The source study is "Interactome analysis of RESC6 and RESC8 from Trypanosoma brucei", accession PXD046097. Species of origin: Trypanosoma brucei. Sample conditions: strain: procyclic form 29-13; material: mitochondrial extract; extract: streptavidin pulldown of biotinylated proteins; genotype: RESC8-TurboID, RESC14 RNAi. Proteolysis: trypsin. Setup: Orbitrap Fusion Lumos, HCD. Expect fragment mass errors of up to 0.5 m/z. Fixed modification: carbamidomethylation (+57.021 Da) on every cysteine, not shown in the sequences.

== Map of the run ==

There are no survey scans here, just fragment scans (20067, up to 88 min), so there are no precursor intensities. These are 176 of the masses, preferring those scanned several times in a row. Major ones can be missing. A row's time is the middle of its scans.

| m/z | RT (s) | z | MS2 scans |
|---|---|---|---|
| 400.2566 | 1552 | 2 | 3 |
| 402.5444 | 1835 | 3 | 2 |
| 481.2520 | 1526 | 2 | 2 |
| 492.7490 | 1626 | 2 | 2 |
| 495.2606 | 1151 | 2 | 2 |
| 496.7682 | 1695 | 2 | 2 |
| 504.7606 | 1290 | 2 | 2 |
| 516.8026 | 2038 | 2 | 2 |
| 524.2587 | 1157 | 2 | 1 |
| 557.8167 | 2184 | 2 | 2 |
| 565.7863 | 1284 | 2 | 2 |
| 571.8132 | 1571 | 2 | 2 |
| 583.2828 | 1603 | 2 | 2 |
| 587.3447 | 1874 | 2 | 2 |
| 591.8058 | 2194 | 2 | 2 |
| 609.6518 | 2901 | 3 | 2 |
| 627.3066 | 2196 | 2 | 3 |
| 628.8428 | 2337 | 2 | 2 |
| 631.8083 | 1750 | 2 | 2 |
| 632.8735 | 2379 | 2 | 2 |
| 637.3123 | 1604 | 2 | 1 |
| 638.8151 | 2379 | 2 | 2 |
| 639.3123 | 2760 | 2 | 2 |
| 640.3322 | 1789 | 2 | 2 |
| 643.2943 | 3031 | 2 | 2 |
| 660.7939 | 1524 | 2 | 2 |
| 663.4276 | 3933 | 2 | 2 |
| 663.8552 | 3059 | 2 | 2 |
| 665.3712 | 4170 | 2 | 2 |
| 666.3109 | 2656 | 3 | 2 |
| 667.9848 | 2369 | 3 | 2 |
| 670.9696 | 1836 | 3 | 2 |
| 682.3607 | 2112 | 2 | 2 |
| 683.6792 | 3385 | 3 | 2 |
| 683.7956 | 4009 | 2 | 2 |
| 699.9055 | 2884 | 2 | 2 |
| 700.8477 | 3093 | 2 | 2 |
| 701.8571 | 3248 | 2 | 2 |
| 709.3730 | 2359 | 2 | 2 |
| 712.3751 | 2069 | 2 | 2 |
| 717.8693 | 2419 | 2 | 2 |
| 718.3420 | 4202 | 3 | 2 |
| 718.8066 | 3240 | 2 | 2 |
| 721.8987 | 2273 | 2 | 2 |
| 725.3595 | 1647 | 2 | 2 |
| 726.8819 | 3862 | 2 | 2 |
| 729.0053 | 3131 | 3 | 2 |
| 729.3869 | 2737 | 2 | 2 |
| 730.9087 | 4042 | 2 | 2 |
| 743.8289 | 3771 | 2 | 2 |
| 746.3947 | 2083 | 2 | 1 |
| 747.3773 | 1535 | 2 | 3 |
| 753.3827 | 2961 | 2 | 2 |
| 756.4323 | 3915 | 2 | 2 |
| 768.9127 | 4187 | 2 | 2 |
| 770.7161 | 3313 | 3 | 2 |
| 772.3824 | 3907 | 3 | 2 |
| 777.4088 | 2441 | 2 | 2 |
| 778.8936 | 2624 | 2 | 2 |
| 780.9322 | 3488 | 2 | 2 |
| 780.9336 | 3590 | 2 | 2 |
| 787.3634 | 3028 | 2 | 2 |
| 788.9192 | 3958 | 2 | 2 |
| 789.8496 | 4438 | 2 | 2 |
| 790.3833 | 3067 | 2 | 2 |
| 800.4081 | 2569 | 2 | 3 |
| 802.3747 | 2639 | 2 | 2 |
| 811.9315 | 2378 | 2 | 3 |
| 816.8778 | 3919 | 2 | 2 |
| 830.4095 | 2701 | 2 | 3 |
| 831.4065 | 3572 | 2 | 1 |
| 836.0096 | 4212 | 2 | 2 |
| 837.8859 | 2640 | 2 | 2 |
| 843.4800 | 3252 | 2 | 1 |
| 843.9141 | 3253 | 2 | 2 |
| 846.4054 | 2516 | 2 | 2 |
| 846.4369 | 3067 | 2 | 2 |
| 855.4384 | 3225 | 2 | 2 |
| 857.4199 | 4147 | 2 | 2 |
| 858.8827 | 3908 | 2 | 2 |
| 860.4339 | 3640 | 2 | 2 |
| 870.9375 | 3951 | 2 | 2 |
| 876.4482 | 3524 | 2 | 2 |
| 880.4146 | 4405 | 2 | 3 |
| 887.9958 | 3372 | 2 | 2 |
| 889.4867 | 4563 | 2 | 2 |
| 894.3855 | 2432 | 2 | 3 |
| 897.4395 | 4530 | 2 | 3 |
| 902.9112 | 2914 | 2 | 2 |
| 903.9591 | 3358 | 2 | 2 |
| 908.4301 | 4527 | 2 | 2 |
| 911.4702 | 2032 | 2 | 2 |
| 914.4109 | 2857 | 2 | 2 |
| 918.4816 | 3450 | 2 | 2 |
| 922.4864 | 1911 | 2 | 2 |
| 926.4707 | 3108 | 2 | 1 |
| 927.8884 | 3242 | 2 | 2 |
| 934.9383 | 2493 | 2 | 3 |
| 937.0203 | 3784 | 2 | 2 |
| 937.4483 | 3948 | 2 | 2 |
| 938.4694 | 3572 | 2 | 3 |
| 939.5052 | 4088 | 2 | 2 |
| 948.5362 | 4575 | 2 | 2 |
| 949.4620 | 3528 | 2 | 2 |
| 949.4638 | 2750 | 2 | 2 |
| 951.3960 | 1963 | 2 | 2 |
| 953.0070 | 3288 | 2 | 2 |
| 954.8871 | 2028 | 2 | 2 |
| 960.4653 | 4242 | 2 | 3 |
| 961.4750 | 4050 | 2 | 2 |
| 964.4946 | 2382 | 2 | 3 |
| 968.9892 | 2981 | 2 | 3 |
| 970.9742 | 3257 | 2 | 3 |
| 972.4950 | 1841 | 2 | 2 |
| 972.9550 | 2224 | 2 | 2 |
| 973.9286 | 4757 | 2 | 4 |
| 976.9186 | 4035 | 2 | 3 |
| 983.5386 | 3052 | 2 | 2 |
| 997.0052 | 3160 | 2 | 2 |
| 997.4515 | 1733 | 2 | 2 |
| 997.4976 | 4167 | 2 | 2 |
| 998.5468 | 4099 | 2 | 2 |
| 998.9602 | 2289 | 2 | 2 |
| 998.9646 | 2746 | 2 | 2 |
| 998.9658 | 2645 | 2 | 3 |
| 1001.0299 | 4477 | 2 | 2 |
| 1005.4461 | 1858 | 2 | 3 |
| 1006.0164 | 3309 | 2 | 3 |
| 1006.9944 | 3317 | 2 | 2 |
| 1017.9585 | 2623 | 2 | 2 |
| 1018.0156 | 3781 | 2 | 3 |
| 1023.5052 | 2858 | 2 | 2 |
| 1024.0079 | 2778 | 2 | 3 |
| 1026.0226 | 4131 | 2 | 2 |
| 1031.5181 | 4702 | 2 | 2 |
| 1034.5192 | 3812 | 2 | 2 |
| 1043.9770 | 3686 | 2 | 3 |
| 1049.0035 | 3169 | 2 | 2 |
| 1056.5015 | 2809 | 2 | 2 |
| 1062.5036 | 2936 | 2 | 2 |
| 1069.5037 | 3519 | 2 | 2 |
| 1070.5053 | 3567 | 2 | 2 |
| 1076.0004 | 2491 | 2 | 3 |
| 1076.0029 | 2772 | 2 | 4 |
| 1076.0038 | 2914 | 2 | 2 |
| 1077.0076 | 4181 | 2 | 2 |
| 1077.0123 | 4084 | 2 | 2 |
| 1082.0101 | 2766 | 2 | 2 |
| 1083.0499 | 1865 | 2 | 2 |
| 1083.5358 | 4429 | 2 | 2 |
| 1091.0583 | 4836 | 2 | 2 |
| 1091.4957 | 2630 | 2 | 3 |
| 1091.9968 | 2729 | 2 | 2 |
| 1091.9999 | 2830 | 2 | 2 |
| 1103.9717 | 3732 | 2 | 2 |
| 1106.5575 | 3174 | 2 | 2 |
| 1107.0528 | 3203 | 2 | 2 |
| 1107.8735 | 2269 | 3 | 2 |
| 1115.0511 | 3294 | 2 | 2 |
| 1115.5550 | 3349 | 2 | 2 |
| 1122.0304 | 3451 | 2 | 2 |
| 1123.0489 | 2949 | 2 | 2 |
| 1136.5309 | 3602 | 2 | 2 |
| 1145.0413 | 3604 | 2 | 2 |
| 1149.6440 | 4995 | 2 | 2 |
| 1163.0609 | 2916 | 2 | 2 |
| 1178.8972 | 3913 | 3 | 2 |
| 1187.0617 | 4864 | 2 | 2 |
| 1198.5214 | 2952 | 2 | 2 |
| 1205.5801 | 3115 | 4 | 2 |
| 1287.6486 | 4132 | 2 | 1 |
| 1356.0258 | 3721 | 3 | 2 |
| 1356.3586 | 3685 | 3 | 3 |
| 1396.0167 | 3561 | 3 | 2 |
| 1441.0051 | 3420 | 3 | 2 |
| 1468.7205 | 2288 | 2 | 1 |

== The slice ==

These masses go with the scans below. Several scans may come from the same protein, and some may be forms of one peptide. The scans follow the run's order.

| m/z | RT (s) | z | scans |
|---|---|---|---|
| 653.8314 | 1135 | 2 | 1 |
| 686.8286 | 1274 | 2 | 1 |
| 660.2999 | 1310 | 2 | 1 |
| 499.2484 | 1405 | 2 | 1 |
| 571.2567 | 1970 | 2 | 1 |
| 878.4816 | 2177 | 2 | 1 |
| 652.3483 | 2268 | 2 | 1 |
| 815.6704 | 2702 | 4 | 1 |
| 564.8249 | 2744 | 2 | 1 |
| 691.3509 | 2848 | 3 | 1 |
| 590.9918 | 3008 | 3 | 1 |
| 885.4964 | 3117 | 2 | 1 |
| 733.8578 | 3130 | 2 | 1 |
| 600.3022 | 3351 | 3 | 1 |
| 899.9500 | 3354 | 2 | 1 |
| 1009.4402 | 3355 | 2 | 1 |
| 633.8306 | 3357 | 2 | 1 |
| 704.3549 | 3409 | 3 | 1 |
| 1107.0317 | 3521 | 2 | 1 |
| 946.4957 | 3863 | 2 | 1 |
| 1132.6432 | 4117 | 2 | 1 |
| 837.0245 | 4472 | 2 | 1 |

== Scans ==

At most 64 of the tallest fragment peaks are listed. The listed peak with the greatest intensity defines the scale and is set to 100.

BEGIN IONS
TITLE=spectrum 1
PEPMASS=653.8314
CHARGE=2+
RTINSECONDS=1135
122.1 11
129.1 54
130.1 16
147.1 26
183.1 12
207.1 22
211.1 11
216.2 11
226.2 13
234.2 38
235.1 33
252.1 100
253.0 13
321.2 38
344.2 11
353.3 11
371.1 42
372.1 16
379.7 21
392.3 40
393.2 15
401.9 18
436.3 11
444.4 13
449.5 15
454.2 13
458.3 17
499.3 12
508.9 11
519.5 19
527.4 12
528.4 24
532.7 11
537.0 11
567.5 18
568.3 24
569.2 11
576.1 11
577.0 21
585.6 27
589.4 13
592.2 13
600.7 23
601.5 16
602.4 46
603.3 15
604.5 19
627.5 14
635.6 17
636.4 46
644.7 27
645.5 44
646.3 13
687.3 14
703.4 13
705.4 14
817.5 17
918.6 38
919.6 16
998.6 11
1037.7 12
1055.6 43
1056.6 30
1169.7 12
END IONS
Fragment matches: 129.1 y1-H2O; 147.1 y1; 216.2 y2-H2O; 234.2 y2; 252.1 b2; 321.2 y3; 371.1 b3-H2O; 392.3 y4; 393.2 y4 iso1; 528.4 y10^2 or b10-H2O^2; 585.6 y11^2; 602.4 y6; 603.3 y6 iso1; 687.3 b6-H2O; 703.4 y7; 705.4 b6; 817.5 y8; 918.6 y9; 919.6 y9 iso1; 1055.6 y10; 1056.6 y10 iso1; 1169.7 y11
Sequences that fit:
1) HNHTNTPLASSK (99%)

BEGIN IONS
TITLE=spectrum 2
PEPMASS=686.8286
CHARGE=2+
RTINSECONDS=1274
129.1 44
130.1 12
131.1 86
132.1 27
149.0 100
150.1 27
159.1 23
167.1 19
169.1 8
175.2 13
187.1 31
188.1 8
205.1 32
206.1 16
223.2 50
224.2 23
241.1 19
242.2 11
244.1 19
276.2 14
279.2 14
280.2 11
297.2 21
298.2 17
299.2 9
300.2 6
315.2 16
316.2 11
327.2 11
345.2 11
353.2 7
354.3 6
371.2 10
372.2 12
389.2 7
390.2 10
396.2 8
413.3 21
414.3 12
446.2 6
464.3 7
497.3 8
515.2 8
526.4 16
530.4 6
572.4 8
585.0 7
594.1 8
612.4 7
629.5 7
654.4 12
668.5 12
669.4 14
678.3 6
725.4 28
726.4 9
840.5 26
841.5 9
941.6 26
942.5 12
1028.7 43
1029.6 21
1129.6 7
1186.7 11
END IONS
Fragment matches: 159.1 a2; 169.1 b2-H2O; 175.2 y1; 187.1 b2; 244.1 b3; 276.2 y2; 327.2 b4-H2O; 345.2 b4; 396.2 y3-NH3; 413.3 y3; 515.2 b6-H2O; 526.4 y4; 585.0 y11-H2O^2; 594.1 y11^2; 629.5 y12^2; 654.4 y5; 725.4 y6; 726.4 y6 iso1; 840.5 y7; 841.5 y7 iso1; 941.6 y8; 942.5 y8 iso1; 1028.7 y9; 1029.6 y9 iso1; 1129.6 y10; 1186.7 y11
Sequences that fit:
1) DAGTSTDAQLHTR (99%)

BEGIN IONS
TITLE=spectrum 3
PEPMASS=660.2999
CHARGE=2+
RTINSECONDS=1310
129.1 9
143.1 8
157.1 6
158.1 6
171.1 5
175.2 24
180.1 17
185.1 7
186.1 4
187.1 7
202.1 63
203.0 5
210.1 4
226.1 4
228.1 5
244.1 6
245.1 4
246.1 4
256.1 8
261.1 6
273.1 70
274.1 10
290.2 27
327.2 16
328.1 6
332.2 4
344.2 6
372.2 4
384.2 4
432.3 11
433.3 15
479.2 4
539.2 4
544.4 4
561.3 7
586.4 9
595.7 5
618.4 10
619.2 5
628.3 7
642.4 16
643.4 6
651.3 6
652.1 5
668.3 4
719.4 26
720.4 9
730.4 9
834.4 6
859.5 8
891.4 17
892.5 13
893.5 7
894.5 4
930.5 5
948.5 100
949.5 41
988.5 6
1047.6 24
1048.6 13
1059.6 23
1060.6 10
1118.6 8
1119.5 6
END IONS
Fragment matches: 157.1 y1-H2O; 175.2 y1; 185.1 b2-NH3; 202.1 b2; 256.1 b3-NH3; 273.1 b3; 290.2 y2; 344.2 a4; 372.2 b4; 544.4 y5-NH3; 561.3 y5; 618.4 y6; 619.2 y6 iso1; 719.4 y7; 720.4 y7 iso1; 834.4 y8; 891.4 y9; 930.5 y10-H2O; 948.5 y10; 949.5 y10 iso1; 1047.6 y11; 1048.6 y11 iso1; 1118.6 y12; 1119.5 y12 iso1
Sequences that fit:
1) SNAVGGDTGGVDDR (99%)

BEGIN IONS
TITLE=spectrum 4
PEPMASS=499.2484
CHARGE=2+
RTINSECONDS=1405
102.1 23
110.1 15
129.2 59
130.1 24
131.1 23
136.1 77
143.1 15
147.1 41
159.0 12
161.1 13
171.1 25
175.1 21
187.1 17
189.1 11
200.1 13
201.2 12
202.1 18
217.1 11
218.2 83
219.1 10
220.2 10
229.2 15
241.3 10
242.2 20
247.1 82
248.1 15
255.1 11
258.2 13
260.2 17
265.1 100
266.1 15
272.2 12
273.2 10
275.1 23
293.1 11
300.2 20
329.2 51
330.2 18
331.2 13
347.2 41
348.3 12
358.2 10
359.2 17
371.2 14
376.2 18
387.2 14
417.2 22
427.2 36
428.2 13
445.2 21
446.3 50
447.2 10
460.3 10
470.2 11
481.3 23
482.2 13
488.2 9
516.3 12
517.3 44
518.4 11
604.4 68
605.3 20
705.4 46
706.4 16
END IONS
Fragment matches: 102.1 a1; 129.2 y1-H2O; 136.1 Y immonium; 147.1 y1; 200.1 y2-H2O; 218.2 y2; 265.1 a2; 275.1 b2-H2O; 293.1 b2; 329.2 y3-H2O; 347.2 y3; 376.2 b3-H2O; 446.3 y4; 447.2 y4 iso1; 481.3 b4; 517.3 y5; 518.4 y5 iso1; 604.4 y6; 605.3 y6 iso1; 705.4 y7; 706.4 y7 iso1
Sequences that fit:
1) EYTSAVEAK (99%)

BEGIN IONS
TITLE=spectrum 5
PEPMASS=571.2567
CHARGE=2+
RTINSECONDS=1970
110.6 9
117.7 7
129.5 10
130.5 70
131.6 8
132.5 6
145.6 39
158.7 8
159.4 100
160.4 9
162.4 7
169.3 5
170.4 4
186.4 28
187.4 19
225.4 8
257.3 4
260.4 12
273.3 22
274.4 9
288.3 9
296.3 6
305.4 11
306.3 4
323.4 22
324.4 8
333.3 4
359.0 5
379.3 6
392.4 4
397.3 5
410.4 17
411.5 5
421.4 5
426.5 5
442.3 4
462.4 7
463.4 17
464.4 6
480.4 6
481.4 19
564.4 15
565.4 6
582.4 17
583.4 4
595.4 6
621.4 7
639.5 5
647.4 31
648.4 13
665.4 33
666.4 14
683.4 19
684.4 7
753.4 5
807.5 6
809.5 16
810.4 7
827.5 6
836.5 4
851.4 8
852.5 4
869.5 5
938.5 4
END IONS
Fragment matches: nothing assigned
Sequences that fit: no peptide assigned

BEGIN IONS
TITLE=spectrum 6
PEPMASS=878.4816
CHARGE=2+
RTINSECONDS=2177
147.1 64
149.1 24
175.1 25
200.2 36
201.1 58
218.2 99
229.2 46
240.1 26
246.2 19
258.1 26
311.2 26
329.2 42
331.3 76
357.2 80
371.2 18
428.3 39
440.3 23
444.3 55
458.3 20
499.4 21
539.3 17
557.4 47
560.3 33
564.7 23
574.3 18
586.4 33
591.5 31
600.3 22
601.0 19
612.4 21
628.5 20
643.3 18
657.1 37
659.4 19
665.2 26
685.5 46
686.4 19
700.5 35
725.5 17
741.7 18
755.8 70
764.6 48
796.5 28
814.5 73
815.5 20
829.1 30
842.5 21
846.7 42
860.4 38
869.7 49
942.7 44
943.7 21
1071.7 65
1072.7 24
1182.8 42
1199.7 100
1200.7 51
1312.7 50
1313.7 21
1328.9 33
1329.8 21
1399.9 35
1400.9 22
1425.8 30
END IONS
Fragment matches: 147.1 y1; 200.2 y2-H2O; 201.1 a2; 218.2 y2; 229.2 b2; 329.2 a3; 331.3 y3; 357.2 b3; 428.3 b4; 444.3 y4; 539.3 b5-H2O; 557.4 y5 or b5; 600.3 b11^2 or y11^2; 628.5 y6; 657.1 b12^2; 665.2 y12^2; 685.5 y7; 686.4 y7 iso1; 700.5 y13^2; 764.6 y14^2; 796.5 y8-H2O or b7-H2O; 814.5 y8; 815.5 y8 iso1; 829.1 y15^2; 869.7 p-H2O^2; 942.7 y9; 943.7 y9 iso1; 1071.7 y10; 1072.7 y10 iso1; 1199.7 y11; 1200.7 y11 iso1; 1312.7 b12; 1313.7 b12 iso1; 1328.9 y12; 1329.8 y12 iso1; 1399.9 y13; 1400.9 y13 iso1; 1425.8 b13
Sequences that fit:
1) VEQAEQEKEGAILLAK (99%)

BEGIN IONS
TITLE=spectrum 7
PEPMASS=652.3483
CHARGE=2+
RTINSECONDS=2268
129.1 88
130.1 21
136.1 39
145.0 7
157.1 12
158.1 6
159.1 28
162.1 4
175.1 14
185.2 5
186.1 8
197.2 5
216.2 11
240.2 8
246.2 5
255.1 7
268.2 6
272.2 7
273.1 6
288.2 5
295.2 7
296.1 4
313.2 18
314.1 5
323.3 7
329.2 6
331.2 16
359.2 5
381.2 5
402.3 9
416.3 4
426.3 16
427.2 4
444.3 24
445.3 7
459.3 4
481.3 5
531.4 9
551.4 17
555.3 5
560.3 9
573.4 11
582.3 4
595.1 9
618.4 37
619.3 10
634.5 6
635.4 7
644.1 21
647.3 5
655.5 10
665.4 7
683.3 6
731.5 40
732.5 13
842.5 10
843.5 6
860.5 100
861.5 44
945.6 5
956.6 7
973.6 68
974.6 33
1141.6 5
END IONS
Fragment matches: nothing assigned
Sequences that fit: not identified

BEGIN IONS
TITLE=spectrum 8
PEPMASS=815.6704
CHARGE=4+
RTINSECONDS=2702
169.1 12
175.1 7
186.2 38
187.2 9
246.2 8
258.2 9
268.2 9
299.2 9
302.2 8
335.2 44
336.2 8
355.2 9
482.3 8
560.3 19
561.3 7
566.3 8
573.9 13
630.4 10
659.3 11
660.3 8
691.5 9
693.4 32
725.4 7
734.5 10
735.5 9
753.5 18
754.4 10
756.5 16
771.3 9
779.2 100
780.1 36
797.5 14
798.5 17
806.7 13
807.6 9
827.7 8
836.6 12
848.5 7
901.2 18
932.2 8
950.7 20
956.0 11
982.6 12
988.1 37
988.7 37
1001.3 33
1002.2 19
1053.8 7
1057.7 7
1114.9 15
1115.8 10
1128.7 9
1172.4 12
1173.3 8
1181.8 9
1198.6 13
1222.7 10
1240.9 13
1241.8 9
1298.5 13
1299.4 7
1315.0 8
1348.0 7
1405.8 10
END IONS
Fragment matches: 175.1 y1; 299.2 b3; 335.2 y2; 566.3 b6; 573.9 b11^2; 630.4 b12^2; 691.5 b19^3; 779.2 y14^2; 827.7 y22^3 or y15-H2O^2; 836.6 y15^2; 901.2 b17^2 or y16^2; 950.7 y17^2; 988.1 y27^3; 1001.3 y18^2; 1057.7 y19^2; 1114.9 y20^2; 1128.7 b11-H2O; 1172.4 y21^2; 1240.9 y22^2; 1298.5 y23^2 or b25^2; 1348.0 y24^2; 1405.8 b27^2
Sequences that fit:
1) LGKPAVVDHDNITVEDPNRVGLNAATLDCR (99%)

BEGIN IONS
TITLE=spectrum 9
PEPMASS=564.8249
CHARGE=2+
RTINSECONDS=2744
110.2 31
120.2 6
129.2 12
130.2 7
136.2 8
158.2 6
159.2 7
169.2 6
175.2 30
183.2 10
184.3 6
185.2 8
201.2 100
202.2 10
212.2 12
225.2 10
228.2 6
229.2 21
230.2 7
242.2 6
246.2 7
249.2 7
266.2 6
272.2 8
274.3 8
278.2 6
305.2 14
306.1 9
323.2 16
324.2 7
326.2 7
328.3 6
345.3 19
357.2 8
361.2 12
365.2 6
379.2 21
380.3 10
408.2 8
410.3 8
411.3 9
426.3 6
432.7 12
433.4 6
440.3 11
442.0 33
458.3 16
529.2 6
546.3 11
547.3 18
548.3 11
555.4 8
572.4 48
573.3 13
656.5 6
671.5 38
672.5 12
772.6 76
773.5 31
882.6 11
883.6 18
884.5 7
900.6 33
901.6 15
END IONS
Fragment matches: 158.2 y1-NH3; 175.2 y1; 201.2 a2; 229.2 b2; 274.3 y2; 328.3 y3-NH3; 345.3 y3; 357.2 b3; 440.3 b4-H2O; 442.0 y8-H2O^2; 458.3 b4 or y4; 555.4 y5-NH3; 572.4 y5; 573.3 y5 iso1; 671.5 y6; 672.5 y6 iso1; 772.6 y7; 773.5 y7 iso1; 882.6 y8-H2O; 883.6 y8-NH3; 884.5 y8-NH3 iso1; 900.6 y8; 901.6 y8 iso1
Sequences that fit:
1) DLQTVNLAVR (99%)

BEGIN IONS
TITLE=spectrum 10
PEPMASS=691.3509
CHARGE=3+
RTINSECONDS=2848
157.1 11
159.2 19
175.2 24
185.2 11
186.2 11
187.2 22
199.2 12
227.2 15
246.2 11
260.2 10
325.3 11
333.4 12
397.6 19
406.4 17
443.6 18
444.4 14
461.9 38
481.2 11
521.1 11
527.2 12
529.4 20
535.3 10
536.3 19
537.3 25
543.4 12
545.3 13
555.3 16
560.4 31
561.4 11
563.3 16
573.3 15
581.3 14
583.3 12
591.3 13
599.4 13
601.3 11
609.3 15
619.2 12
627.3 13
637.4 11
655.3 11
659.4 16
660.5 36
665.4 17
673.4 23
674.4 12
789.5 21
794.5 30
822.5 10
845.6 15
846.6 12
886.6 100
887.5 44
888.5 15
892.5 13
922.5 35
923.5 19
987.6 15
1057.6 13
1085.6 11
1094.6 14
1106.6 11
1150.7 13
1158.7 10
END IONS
Fragment matches: 175.2 y1; 325.3 b3; 333.4 b6^2; 461.9 b8^2; 529.4 y4; 536.3 b5; 543.4 b9^2; 637.4 a6; 660.5 y5; 665.4 b6; 789.5 y6; 794.5 b7; 886.6 y7; 887.5 y7 iso1; 922.5 b8; 923.5 b8 iso1; 987.6 y8; 1085.6 b9; 1150.7 y9
Sequences that fit:
1) PARPNEEQYTPEMLQLR (99%)

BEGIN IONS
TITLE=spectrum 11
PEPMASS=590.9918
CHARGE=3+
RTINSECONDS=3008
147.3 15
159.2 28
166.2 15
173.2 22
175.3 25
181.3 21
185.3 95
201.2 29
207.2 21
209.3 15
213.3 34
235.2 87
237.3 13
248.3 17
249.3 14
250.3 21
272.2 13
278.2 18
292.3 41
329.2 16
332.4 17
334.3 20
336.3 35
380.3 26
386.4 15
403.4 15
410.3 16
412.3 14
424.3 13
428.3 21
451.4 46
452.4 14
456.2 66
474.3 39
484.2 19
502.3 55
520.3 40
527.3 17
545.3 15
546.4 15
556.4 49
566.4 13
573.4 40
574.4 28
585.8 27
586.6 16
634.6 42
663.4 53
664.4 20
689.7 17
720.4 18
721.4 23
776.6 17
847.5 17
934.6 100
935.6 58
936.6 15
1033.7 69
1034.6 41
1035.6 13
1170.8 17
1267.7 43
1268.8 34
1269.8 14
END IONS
Fragment matches: 175.3 y1; 185.3 a2; 213.3 b2; 332.4 y5^2; 410.3 b7-H2O^2; 424.3 y7^2; 451.4 y3; 452.4 y3 iso1; 566.4 y4; 585.8 y10^2; 634.6 y11^2; 663.4 y5; 664.4 y5 iso1; 720.4 b6-H2O; 721.4 b6-NH3; 776.6 y6; 847.5 y7; 934.6 y8; 935.6 y8 iso1; 1033.7 y9; 1034.6 y9 iso1; 1170.8 y10; 1267.7 y11; 1268.8 y11 iso1
Sequences that fit:
1) VLYQPHVSALPDIYR (99%)

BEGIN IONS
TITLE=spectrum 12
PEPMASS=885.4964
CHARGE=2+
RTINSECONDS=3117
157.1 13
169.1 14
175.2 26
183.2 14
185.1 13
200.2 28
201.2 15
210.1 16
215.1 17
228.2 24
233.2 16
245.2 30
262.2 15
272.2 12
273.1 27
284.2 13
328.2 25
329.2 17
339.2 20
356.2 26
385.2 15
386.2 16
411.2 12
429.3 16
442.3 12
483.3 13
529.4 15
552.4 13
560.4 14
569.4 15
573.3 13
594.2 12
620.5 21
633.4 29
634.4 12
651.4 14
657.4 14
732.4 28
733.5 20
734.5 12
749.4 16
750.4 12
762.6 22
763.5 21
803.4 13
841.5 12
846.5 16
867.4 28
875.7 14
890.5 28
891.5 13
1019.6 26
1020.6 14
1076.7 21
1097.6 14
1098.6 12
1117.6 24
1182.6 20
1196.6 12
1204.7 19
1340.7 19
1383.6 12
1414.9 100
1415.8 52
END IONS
Fragment matches: 157.1 y1-H2O; 175.2 y1; 200.2 a2; 210.1 b2-H2O; 228.2 b2; 328.2 a3; 339.2 b3-NH3; 356.2 b3; 620.5 y6; 733.5 y7; 734.5 y7 iso1; 846.5 y8; 1019.6 b9-H2O; 1076.7 y10; 1204.7 y11; 1414.9 y13; 1415.8 y13 iso1
Sequences that fit:
1) NLQPIQTEIIGTTSVR (99%)

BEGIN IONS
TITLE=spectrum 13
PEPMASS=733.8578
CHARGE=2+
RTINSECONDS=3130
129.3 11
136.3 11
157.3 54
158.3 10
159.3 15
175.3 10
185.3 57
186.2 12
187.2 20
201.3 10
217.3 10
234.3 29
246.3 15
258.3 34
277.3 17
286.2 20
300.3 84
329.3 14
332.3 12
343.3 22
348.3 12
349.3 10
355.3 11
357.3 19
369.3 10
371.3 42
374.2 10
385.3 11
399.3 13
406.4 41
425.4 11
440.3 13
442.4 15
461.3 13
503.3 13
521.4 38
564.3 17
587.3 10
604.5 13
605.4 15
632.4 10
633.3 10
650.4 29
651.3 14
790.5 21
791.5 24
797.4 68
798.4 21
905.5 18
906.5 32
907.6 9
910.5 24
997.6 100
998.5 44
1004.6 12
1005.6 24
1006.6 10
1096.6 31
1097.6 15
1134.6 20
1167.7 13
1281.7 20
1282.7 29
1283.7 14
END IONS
Fragment matches: 157.3 a2; 185.3 b2; 234.3 y2; 300.3 b3; 332.3 y3-NH3; 343.3 a4; 349.3 y3; 371.3 b4; 399.3 y7^2; 406.4 y4; 442.4 a5; 503.3 y5-H2O; 521.4 y5; 632.4 y6-H2O; 650.4 y6; 651.3 y6 iso1; 797.4 y7; 798.4 y7 iso1; 910.5 y8; 997.6 y9; 998.5 y9 iso1; 1096.6 y10; 1097.6 y10 iso1; 1167.7 y11; 1282.7 y12; 1283.7 y12 iso1
Sequences that fit:
1) LADAVSIFEDGN[Deamidated]SK (95%)

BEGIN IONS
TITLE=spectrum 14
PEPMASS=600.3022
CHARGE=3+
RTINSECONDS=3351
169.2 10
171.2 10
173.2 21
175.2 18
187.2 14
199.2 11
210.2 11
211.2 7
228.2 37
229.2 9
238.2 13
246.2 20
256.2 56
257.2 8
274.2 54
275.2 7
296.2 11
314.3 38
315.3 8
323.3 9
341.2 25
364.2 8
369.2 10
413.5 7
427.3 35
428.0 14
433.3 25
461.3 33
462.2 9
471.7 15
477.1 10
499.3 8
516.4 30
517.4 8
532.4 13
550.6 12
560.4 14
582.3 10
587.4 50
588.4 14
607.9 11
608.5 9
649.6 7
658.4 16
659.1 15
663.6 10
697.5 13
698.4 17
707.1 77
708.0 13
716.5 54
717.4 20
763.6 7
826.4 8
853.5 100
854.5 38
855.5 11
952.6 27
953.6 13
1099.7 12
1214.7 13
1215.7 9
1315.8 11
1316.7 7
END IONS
Fragment matches: 173.2 b2; 175.2 y1; 210.2 y3^2; 246.2 a3; 256.2 b3-H2O; 274.2 b3; 369.2 b4-H2O; 427.3 y7^2; 471.7 y12^3; 477.1 y8^2; 499.3 y4-NH3; 516.4 y4; 517.4 y4 iso1; 550.6 y9^2; 587.4 y5; 588.4 y5 iso1; 607.9 y10^2; 649.6 y11-H2O^2; 658.4 y11^2; 707.1 y12^2; 716.5 y6; 717.4 y6 iso1; 763.6 y13^2; 853.5 y7; 854.5 y7 iso1; 952.6 y8; 953.6 y8 iso1; 1099.7 y9; 1214.7 y10; 1215.7 y10 iso1; 1315.8 y11; 1316.7 y11 iso1
Sequences that fit:
1) DGTLPTDFVHEAPLMR (99%)

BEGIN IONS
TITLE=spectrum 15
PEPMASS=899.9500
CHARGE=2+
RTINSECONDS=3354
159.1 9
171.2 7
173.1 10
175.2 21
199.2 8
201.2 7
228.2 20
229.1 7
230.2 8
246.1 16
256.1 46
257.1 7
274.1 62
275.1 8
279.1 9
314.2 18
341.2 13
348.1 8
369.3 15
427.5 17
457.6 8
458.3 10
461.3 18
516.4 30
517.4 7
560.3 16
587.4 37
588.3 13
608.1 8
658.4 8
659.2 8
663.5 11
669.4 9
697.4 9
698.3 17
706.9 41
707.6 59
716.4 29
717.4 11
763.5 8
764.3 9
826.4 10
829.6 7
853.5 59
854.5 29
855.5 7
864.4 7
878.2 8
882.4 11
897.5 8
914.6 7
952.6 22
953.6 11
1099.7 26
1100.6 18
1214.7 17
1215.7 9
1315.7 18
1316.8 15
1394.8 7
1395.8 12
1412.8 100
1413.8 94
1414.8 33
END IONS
The same neutral mass as scan 14, at another charge and at about the same time. The peaks in common include that scan's y8, y9, y10, y10^2, y11, y11^2, y12^2 and y13^2.
Fragment matches: 173.1 b2; 175.2 y1; 246.1 a3; 256.1 b3-H2O; 274.1 b3; 369.3 b4-H2O; 516.4 y4; 517.4 y4 iso1; 587.4 y5; 588.3 y5 iso1; 608.1 y10^2; 658.4 y11^2; 706.9 y12^2; 716.4 y6; 717.4 y6 iso1; 763.5 y13^2; 829.6 b8-H2O; 853.5 y7; 854.5 y7 iso1; 952.6 y8; 953.6 y8 iso1; 1099.7 y9; 1100.6 y9 iso1; 1214.7 y10; 1215.7 y10 iso1; 1315.7 y11; 1316.8 y11 iso1; 1394.8 y12-H2O; 1395.8 y12-NH3; 1412.8 y12; 1413.8 y12 iso1
Sequences that fit:
1) DGTLPTDFVHEAPLMR (99%)

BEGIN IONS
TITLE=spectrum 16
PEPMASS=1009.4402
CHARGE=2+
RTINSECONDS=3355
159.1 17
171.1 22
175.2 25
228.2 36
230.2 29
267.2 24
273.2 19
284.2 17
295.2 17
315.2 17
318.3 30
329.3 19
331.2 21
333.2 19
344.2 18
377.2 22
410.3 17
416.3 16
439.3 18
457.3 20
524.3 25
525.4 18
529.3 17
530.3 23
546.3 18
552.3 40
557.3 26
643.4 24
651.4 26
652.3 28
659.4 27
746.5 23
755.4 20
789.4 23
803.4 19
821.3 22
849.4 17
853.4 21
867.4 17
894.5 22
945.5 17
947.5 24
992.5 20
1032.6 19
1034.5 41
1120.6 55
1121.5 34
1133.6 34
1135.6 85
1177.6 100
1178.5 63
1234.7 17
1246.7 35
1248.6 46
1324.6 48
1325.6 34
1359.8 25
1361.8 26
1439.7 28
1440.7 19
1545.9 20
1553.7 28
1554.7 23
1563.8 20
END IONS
Fragment matches: 171.1 b2; 175.2 y1; 318.3 b3; 552.3 y4; 651.4 y5; 894.5 y7; 1120.6 y9; 1121.5 y9 iso1; 1177.6 y10; 1178.5 y10 iso1; 1324.6 y11; 1325.6 y11 iso1; 1439.7 y12; 1440.7 y12 iso1; 1553.7 y13; 1554.7 y13 iso1
Sequences that fit:
1) AVFFNDFGPENEVCCGR (99%)

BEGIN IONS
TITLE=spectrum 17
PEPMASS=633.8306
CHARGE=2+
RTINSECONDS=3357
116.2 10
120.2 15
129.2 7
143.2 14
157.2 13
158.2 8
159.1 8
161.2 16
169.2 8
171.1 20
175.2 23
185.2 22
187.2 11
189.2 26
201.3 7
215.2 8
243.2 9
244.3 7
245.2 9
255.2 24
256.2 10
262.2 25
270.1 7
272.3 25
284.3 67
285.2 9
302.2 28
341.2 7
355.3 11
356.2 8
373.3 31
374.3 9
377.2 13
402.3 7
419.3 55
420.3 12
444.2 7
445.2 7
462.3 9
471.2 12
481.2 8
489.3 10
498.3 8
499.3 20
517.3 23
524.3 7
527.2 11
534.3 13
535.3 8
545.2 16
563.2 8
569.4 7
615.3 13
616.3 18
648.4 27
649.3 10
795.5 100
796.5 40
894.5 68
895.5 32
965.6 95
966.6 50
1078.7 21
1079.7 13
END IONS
Fragment matches: 120.2 F immonium; 157.2 y1-H2O; 161.2 a2; 171.1 b2-H2O; 175.2 y1; 189.2 b2; 255.2 y2-NH3; 272.3 y2; 284.3 b3-H2O; 302.2 b3; 355.3 b4-H2O; 373.3 b4; 374.3 b4 iso1; 402.3 y3-NH3; 419.3 y3; 420.3 y3 iso1; 517.3 y4-NH3; 534.3 y4; 648.4 y5; 649.3 y5 iso1; 795.5 y6; 796.5 y6 iso1; 894.5 y7; 895.5 y7 iso1; 965.6 y8; 966.6 y8 iso1; 1078.7 y9; 1079.7 y9 iso1
Sequences that fit:
1) STIAVFNDFPR (99%)

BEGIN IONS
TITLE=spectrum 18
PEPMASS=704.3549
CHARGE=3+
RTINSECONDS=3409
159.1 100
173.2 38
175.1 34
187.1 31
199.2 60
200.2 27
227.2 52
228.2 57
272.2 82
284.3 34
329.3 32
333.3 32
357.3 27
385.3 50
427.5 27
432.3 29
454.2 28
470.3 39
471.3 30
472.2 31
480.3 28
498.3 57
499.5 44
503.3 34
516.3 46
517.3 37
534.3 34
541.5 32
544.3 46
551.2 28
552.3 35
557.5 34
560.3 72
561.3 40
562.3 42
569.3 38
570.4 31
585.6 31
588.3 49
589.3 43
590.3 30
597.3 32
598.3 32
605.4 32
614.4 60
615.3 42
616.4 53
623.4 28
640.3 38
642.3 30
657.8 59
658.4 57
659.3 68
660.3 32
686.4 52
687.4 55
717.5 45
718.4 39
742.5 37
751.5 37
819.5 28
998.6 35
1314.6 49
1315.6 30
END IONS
Fragment matches: 159.1 W immonium; 175.1 y1; 199.2 a2; 227.2 b2; 272.2 y2; 357.3 a4; 385.3 b4; 432.3 y3; 480.3 b5-H2O; 557.5 y10^2 or b11^2; 588.3 y5; 614.4 y12^2; 623.4 y18-H2O^3 or y18-NH3^3; 657.8 y13^2; 717.5 y6; 998.6 b10 or y9; 1314.6 y13; 1315.6 y13 iso1
Sequences that fit:
1) LLTGLLWSGGN[Deamidated]GSHEGVCPR (98%)

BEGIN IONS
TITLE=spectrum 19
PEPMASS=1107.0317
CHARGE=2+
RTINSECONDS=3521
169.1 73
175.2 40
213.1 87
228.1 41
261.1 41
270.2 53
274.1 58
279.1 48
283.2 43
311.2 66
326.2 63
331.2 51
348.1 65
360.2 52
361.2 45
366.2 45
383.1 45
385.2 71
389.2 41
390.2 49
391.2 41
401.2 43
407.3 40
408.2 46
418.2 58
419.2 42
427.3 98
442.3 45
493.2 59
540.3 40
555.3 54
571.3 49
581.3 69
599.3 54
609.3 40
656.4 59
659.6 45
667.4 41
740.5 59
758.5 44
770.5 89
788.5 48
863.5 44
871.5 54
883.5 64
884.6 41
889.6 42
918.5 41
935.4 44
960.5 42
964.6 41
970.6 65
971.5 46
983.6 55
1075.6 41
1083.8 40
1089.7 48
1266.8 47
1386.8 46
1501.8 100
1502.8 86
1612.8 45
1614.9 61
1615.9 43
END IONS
Fragment matches: 213.1 y2; 326.2 y3; 418.2 b5-H2O; 427.3 y4; 555.3 y5; 581.3 b6-H2O; 599.3 b6; 656.4 y6; 770.5 y7; 883.5 y8; 884.6 y8 iso1; 889.6 y16^2; 970.6 y9; 971.5 y9 iso1; 1083.8 y10; 1386.8 y13; 1501.8 y14; 1502.8 y14 iso1; 1614.9 y15; 1615.9 y15 iso1
Sequences that fit:
1) GSGSFYIDSDTLSLNTQTIGH (99%)

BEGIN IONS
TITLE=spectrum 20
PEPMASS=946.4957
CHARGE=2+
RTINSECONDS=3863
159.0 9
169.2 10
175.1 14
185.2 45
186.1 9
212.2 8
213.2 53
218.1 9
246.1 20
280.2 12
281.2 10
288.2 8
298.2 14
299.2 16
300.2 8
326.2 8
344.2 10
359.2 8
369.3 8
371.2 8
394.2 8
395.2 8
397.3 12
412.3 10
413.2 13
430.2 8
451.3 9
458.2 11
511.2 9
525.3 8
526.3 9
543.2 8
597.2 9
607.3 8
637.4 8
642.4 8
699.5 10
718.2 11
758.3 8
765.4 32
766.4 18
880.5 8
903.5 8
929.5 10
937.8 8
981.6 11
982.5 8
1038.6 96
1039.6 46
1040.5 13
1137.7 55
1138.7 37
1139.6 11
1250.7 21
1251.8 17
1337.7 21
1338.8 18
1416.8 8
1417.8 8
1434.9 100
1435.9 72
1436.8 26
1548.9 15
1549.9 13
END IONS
Fragment matches: 159.0 W immonium; 175.1 y1; 185.2 a2; 213.2 b2; 288.2 y2; 326.2 b3-H2O; 344.2 b3; 430.2 a4; 451.3 y3; 458.2 b4; 637.4 y4; 642.4 b6; 718.2 y12^2; 765.4 y5; 766.4 y5 iso1; 880.5 y6; 937.8 p-H2O^2; 981.6 y7; 982.5 y7 iso1; 1038.6 y8; 1039.6 y8 iso1; 1137.7 y9; 1138.7 y9 iso1; 1250.7 y10; 1251.8 y10 iso1; 1337.7 y11; 1338.8 y11 iso1; 1416.8 y12-H2O; 1434.9 y12; 1435.9 y12 iso1; 1548.9 y13; 1549.9 y13 iso1
Sequences that fit:
1) VLMNPSLVGTDQWYLR (99%)

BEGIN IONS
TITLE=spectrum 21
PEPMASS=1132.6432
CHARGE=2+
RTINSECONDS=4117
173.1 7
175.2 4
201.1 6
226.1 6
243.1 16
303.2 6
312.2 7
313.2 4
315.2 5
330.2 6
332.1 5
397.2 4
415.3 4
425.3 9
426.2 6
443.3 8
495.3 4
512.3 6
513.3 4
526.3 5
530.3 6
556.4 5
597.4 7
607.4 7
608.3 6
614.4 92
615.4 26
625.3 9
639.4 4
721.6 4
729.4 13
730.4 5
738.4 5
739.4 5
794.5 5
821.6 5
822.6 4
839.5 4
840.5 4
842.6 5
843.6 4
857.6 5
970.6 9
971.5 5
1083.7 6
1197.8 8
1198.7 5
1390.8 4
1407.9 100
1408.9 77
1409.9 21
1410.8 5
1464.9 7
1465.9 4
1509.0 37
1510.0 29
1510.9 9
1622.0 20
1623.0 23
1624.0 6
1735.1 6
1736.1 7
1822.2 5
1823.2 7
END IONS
Fragment matches: nothing assigned
Sequences that fit: unassigned

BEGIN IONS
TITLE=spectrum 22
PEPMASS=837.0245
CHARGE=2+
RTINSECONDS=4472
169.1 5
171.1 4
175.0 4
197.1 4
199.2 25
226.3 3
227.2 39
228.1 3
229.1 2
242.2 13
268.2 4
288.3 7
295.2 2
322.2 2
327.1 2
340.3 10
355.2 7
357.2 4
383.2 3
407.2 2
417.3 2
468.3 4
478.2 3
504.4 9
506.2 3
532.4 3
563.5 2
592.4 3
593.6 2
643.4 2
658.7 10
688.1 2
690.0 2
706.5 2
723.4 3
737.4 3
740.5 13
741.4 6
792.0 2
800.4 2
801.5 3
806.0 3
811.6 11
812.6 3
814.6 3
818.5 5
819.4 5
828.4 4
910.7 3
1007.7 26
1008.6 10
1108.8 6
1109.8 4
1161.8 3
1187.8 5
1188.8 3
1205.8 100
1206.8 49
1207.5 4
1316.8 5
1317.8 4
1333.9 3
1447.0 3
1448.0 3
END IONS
Fragment matches: 175.0 y1; 199.2 a2; 227.2 b2; 288.3 y2; 322.2 b3-H2O; 340.3 b3; 417.3 y3; 468.3 b4; 504.4 y9^2; 643.4 y5; 658.7 y12-H2O^2; 740.5 y6; 741.4 y6 iso1; 811.6 y7; 812.6 y7 iso1; 910.7 y8; 1007.7 y9; 1008.6 y9 iso1; 1108.8 y10; 1109.8 y10 iso1; 1187.8 y11-H2O; 1205.8 y11; 1206.8 y11 iso1; 1316.8 y12-NH3; 1317.8 y12-NH3 iso1; 1333.9 y12; 1447.0 y13; 1448.0 y13 iso1
Sequences that fit:
1) ILLQPTPVAPLLELR (99%)

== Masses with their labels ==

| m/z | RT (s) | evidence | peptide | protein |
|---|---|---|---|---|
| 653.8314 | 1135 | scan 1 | HNHTNTPLASSK | Calpain-like cysteine peptidase, putative (Q381R3) |
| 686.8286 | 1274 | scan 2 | DAGTSTDAQLHTR | Uncharacterized protein (Q389J4) |
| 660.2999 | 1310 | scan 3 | SNAVGGDTGGVDDR | Uncharacterized protein (Q389J4) |
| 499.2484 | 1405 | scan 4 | EYTSAVEAK | Prohibitin (Q4FKP3) |
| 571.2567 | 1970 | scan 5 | unlabelled | - |
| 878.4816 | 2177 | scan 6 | VEQAEQEKEGAILLAK | Prohibitin (Q4FKP3) |
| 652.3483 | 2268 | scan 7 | unlabelled | - |
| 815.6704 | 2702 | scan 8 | LGKPAVVDHDNITVEDPNRVGLNAATLDCR | Uncharacterized protein (Q38ET1) |
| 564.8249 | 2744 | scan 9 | DLQTVNLAVR | Prohibitin (Q4FKP3) |
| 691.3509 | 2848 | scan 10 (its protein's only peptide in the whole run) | PARPNEEQYTPEMLQLR | Tb08.4A8.624 (rests on one peptide) |
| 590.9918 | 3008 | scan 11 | VLYQPHVSALPDIYR | Prohibitin (Q4FKP3) |
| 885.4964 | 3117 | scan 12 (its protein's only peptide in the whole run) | NLQPIQTEIIGTTSVR | RNA editing 3' exouridylylase MP99 (Q38BP2) (rests on one peptide) |
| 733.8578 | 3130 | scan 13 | LADAVSIFEDGN[Deamidated]SK | Uncharacterized protein (Q38ET1) |
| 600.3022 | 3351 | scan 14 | DGTLPTDFVHEAPLMR | Uncharacterized protein (Q38ET1) |
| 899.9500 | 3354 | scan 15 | DGTLPTDFVHEAPLMR | Uncharacterized protein (Q38ET1) |
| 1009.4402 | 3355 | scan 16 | AVFFNDFGPENEVCCGR | Calpain-like cysteine peptidase, putative (Q381R3) |
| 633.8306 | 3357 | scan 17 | STIAVFNDFPR | Tb06.4M18.830 |
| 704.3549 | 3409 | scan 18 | LLTGLLWSGGN[Deamidated]GSHEGVCPR | Uncharacterized protein (Q389J4) |
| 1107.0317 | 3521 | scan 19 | GSGSFYIDSDTLSLNTQTIGH | Prohibitin (Q4FKP3) |
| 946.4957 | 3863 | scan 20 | VLMNPSLVGTDQWYLR | Tb06.4M18.830 |
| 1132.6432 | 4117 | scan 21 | unlabelled | - |
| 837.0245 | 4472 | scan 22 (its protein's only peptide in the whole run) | ILLQPTPVAPLLELR | Tb07.27E10.600 (rests on one peptide) |

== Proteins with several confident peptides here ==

- Scans 1 and 16: 2 peptides of Calpain-like cysteine peptidase, putative (Tb11.01.6870, Q381R3). These scans cover residues 217-245 of its 301 residues.
- Scans 2, 3 and 18: 3 peptides of Uncharacterized protein (Tb10.26.0440, Q389J4). These scans cover residues 36-49, 160-172 and 862-881 of its 1361 residues.
- Scans 4, 6, 9, 11 and 19: 5 peptides of Prohibitin (Tb10.70.2920, Q4FKP3). These scans cover residues 105-129, 199-207, 221-236 and 275-295 of its 295 residues.
- Scans 8, 13, 14 and 15: 3 peptides of Uncharacterized protein (Tb09.160.4750, Q38ET1). These scans cover residues 132-161, 189-204 and 247-260 of its 666 residues.
- Scans 17 and 20: 2 peptides of Uncharacterized protein (Tb06.4M18.830, Q584R8). These scans cover residues 237-247 and 618-633 of its 721 residues.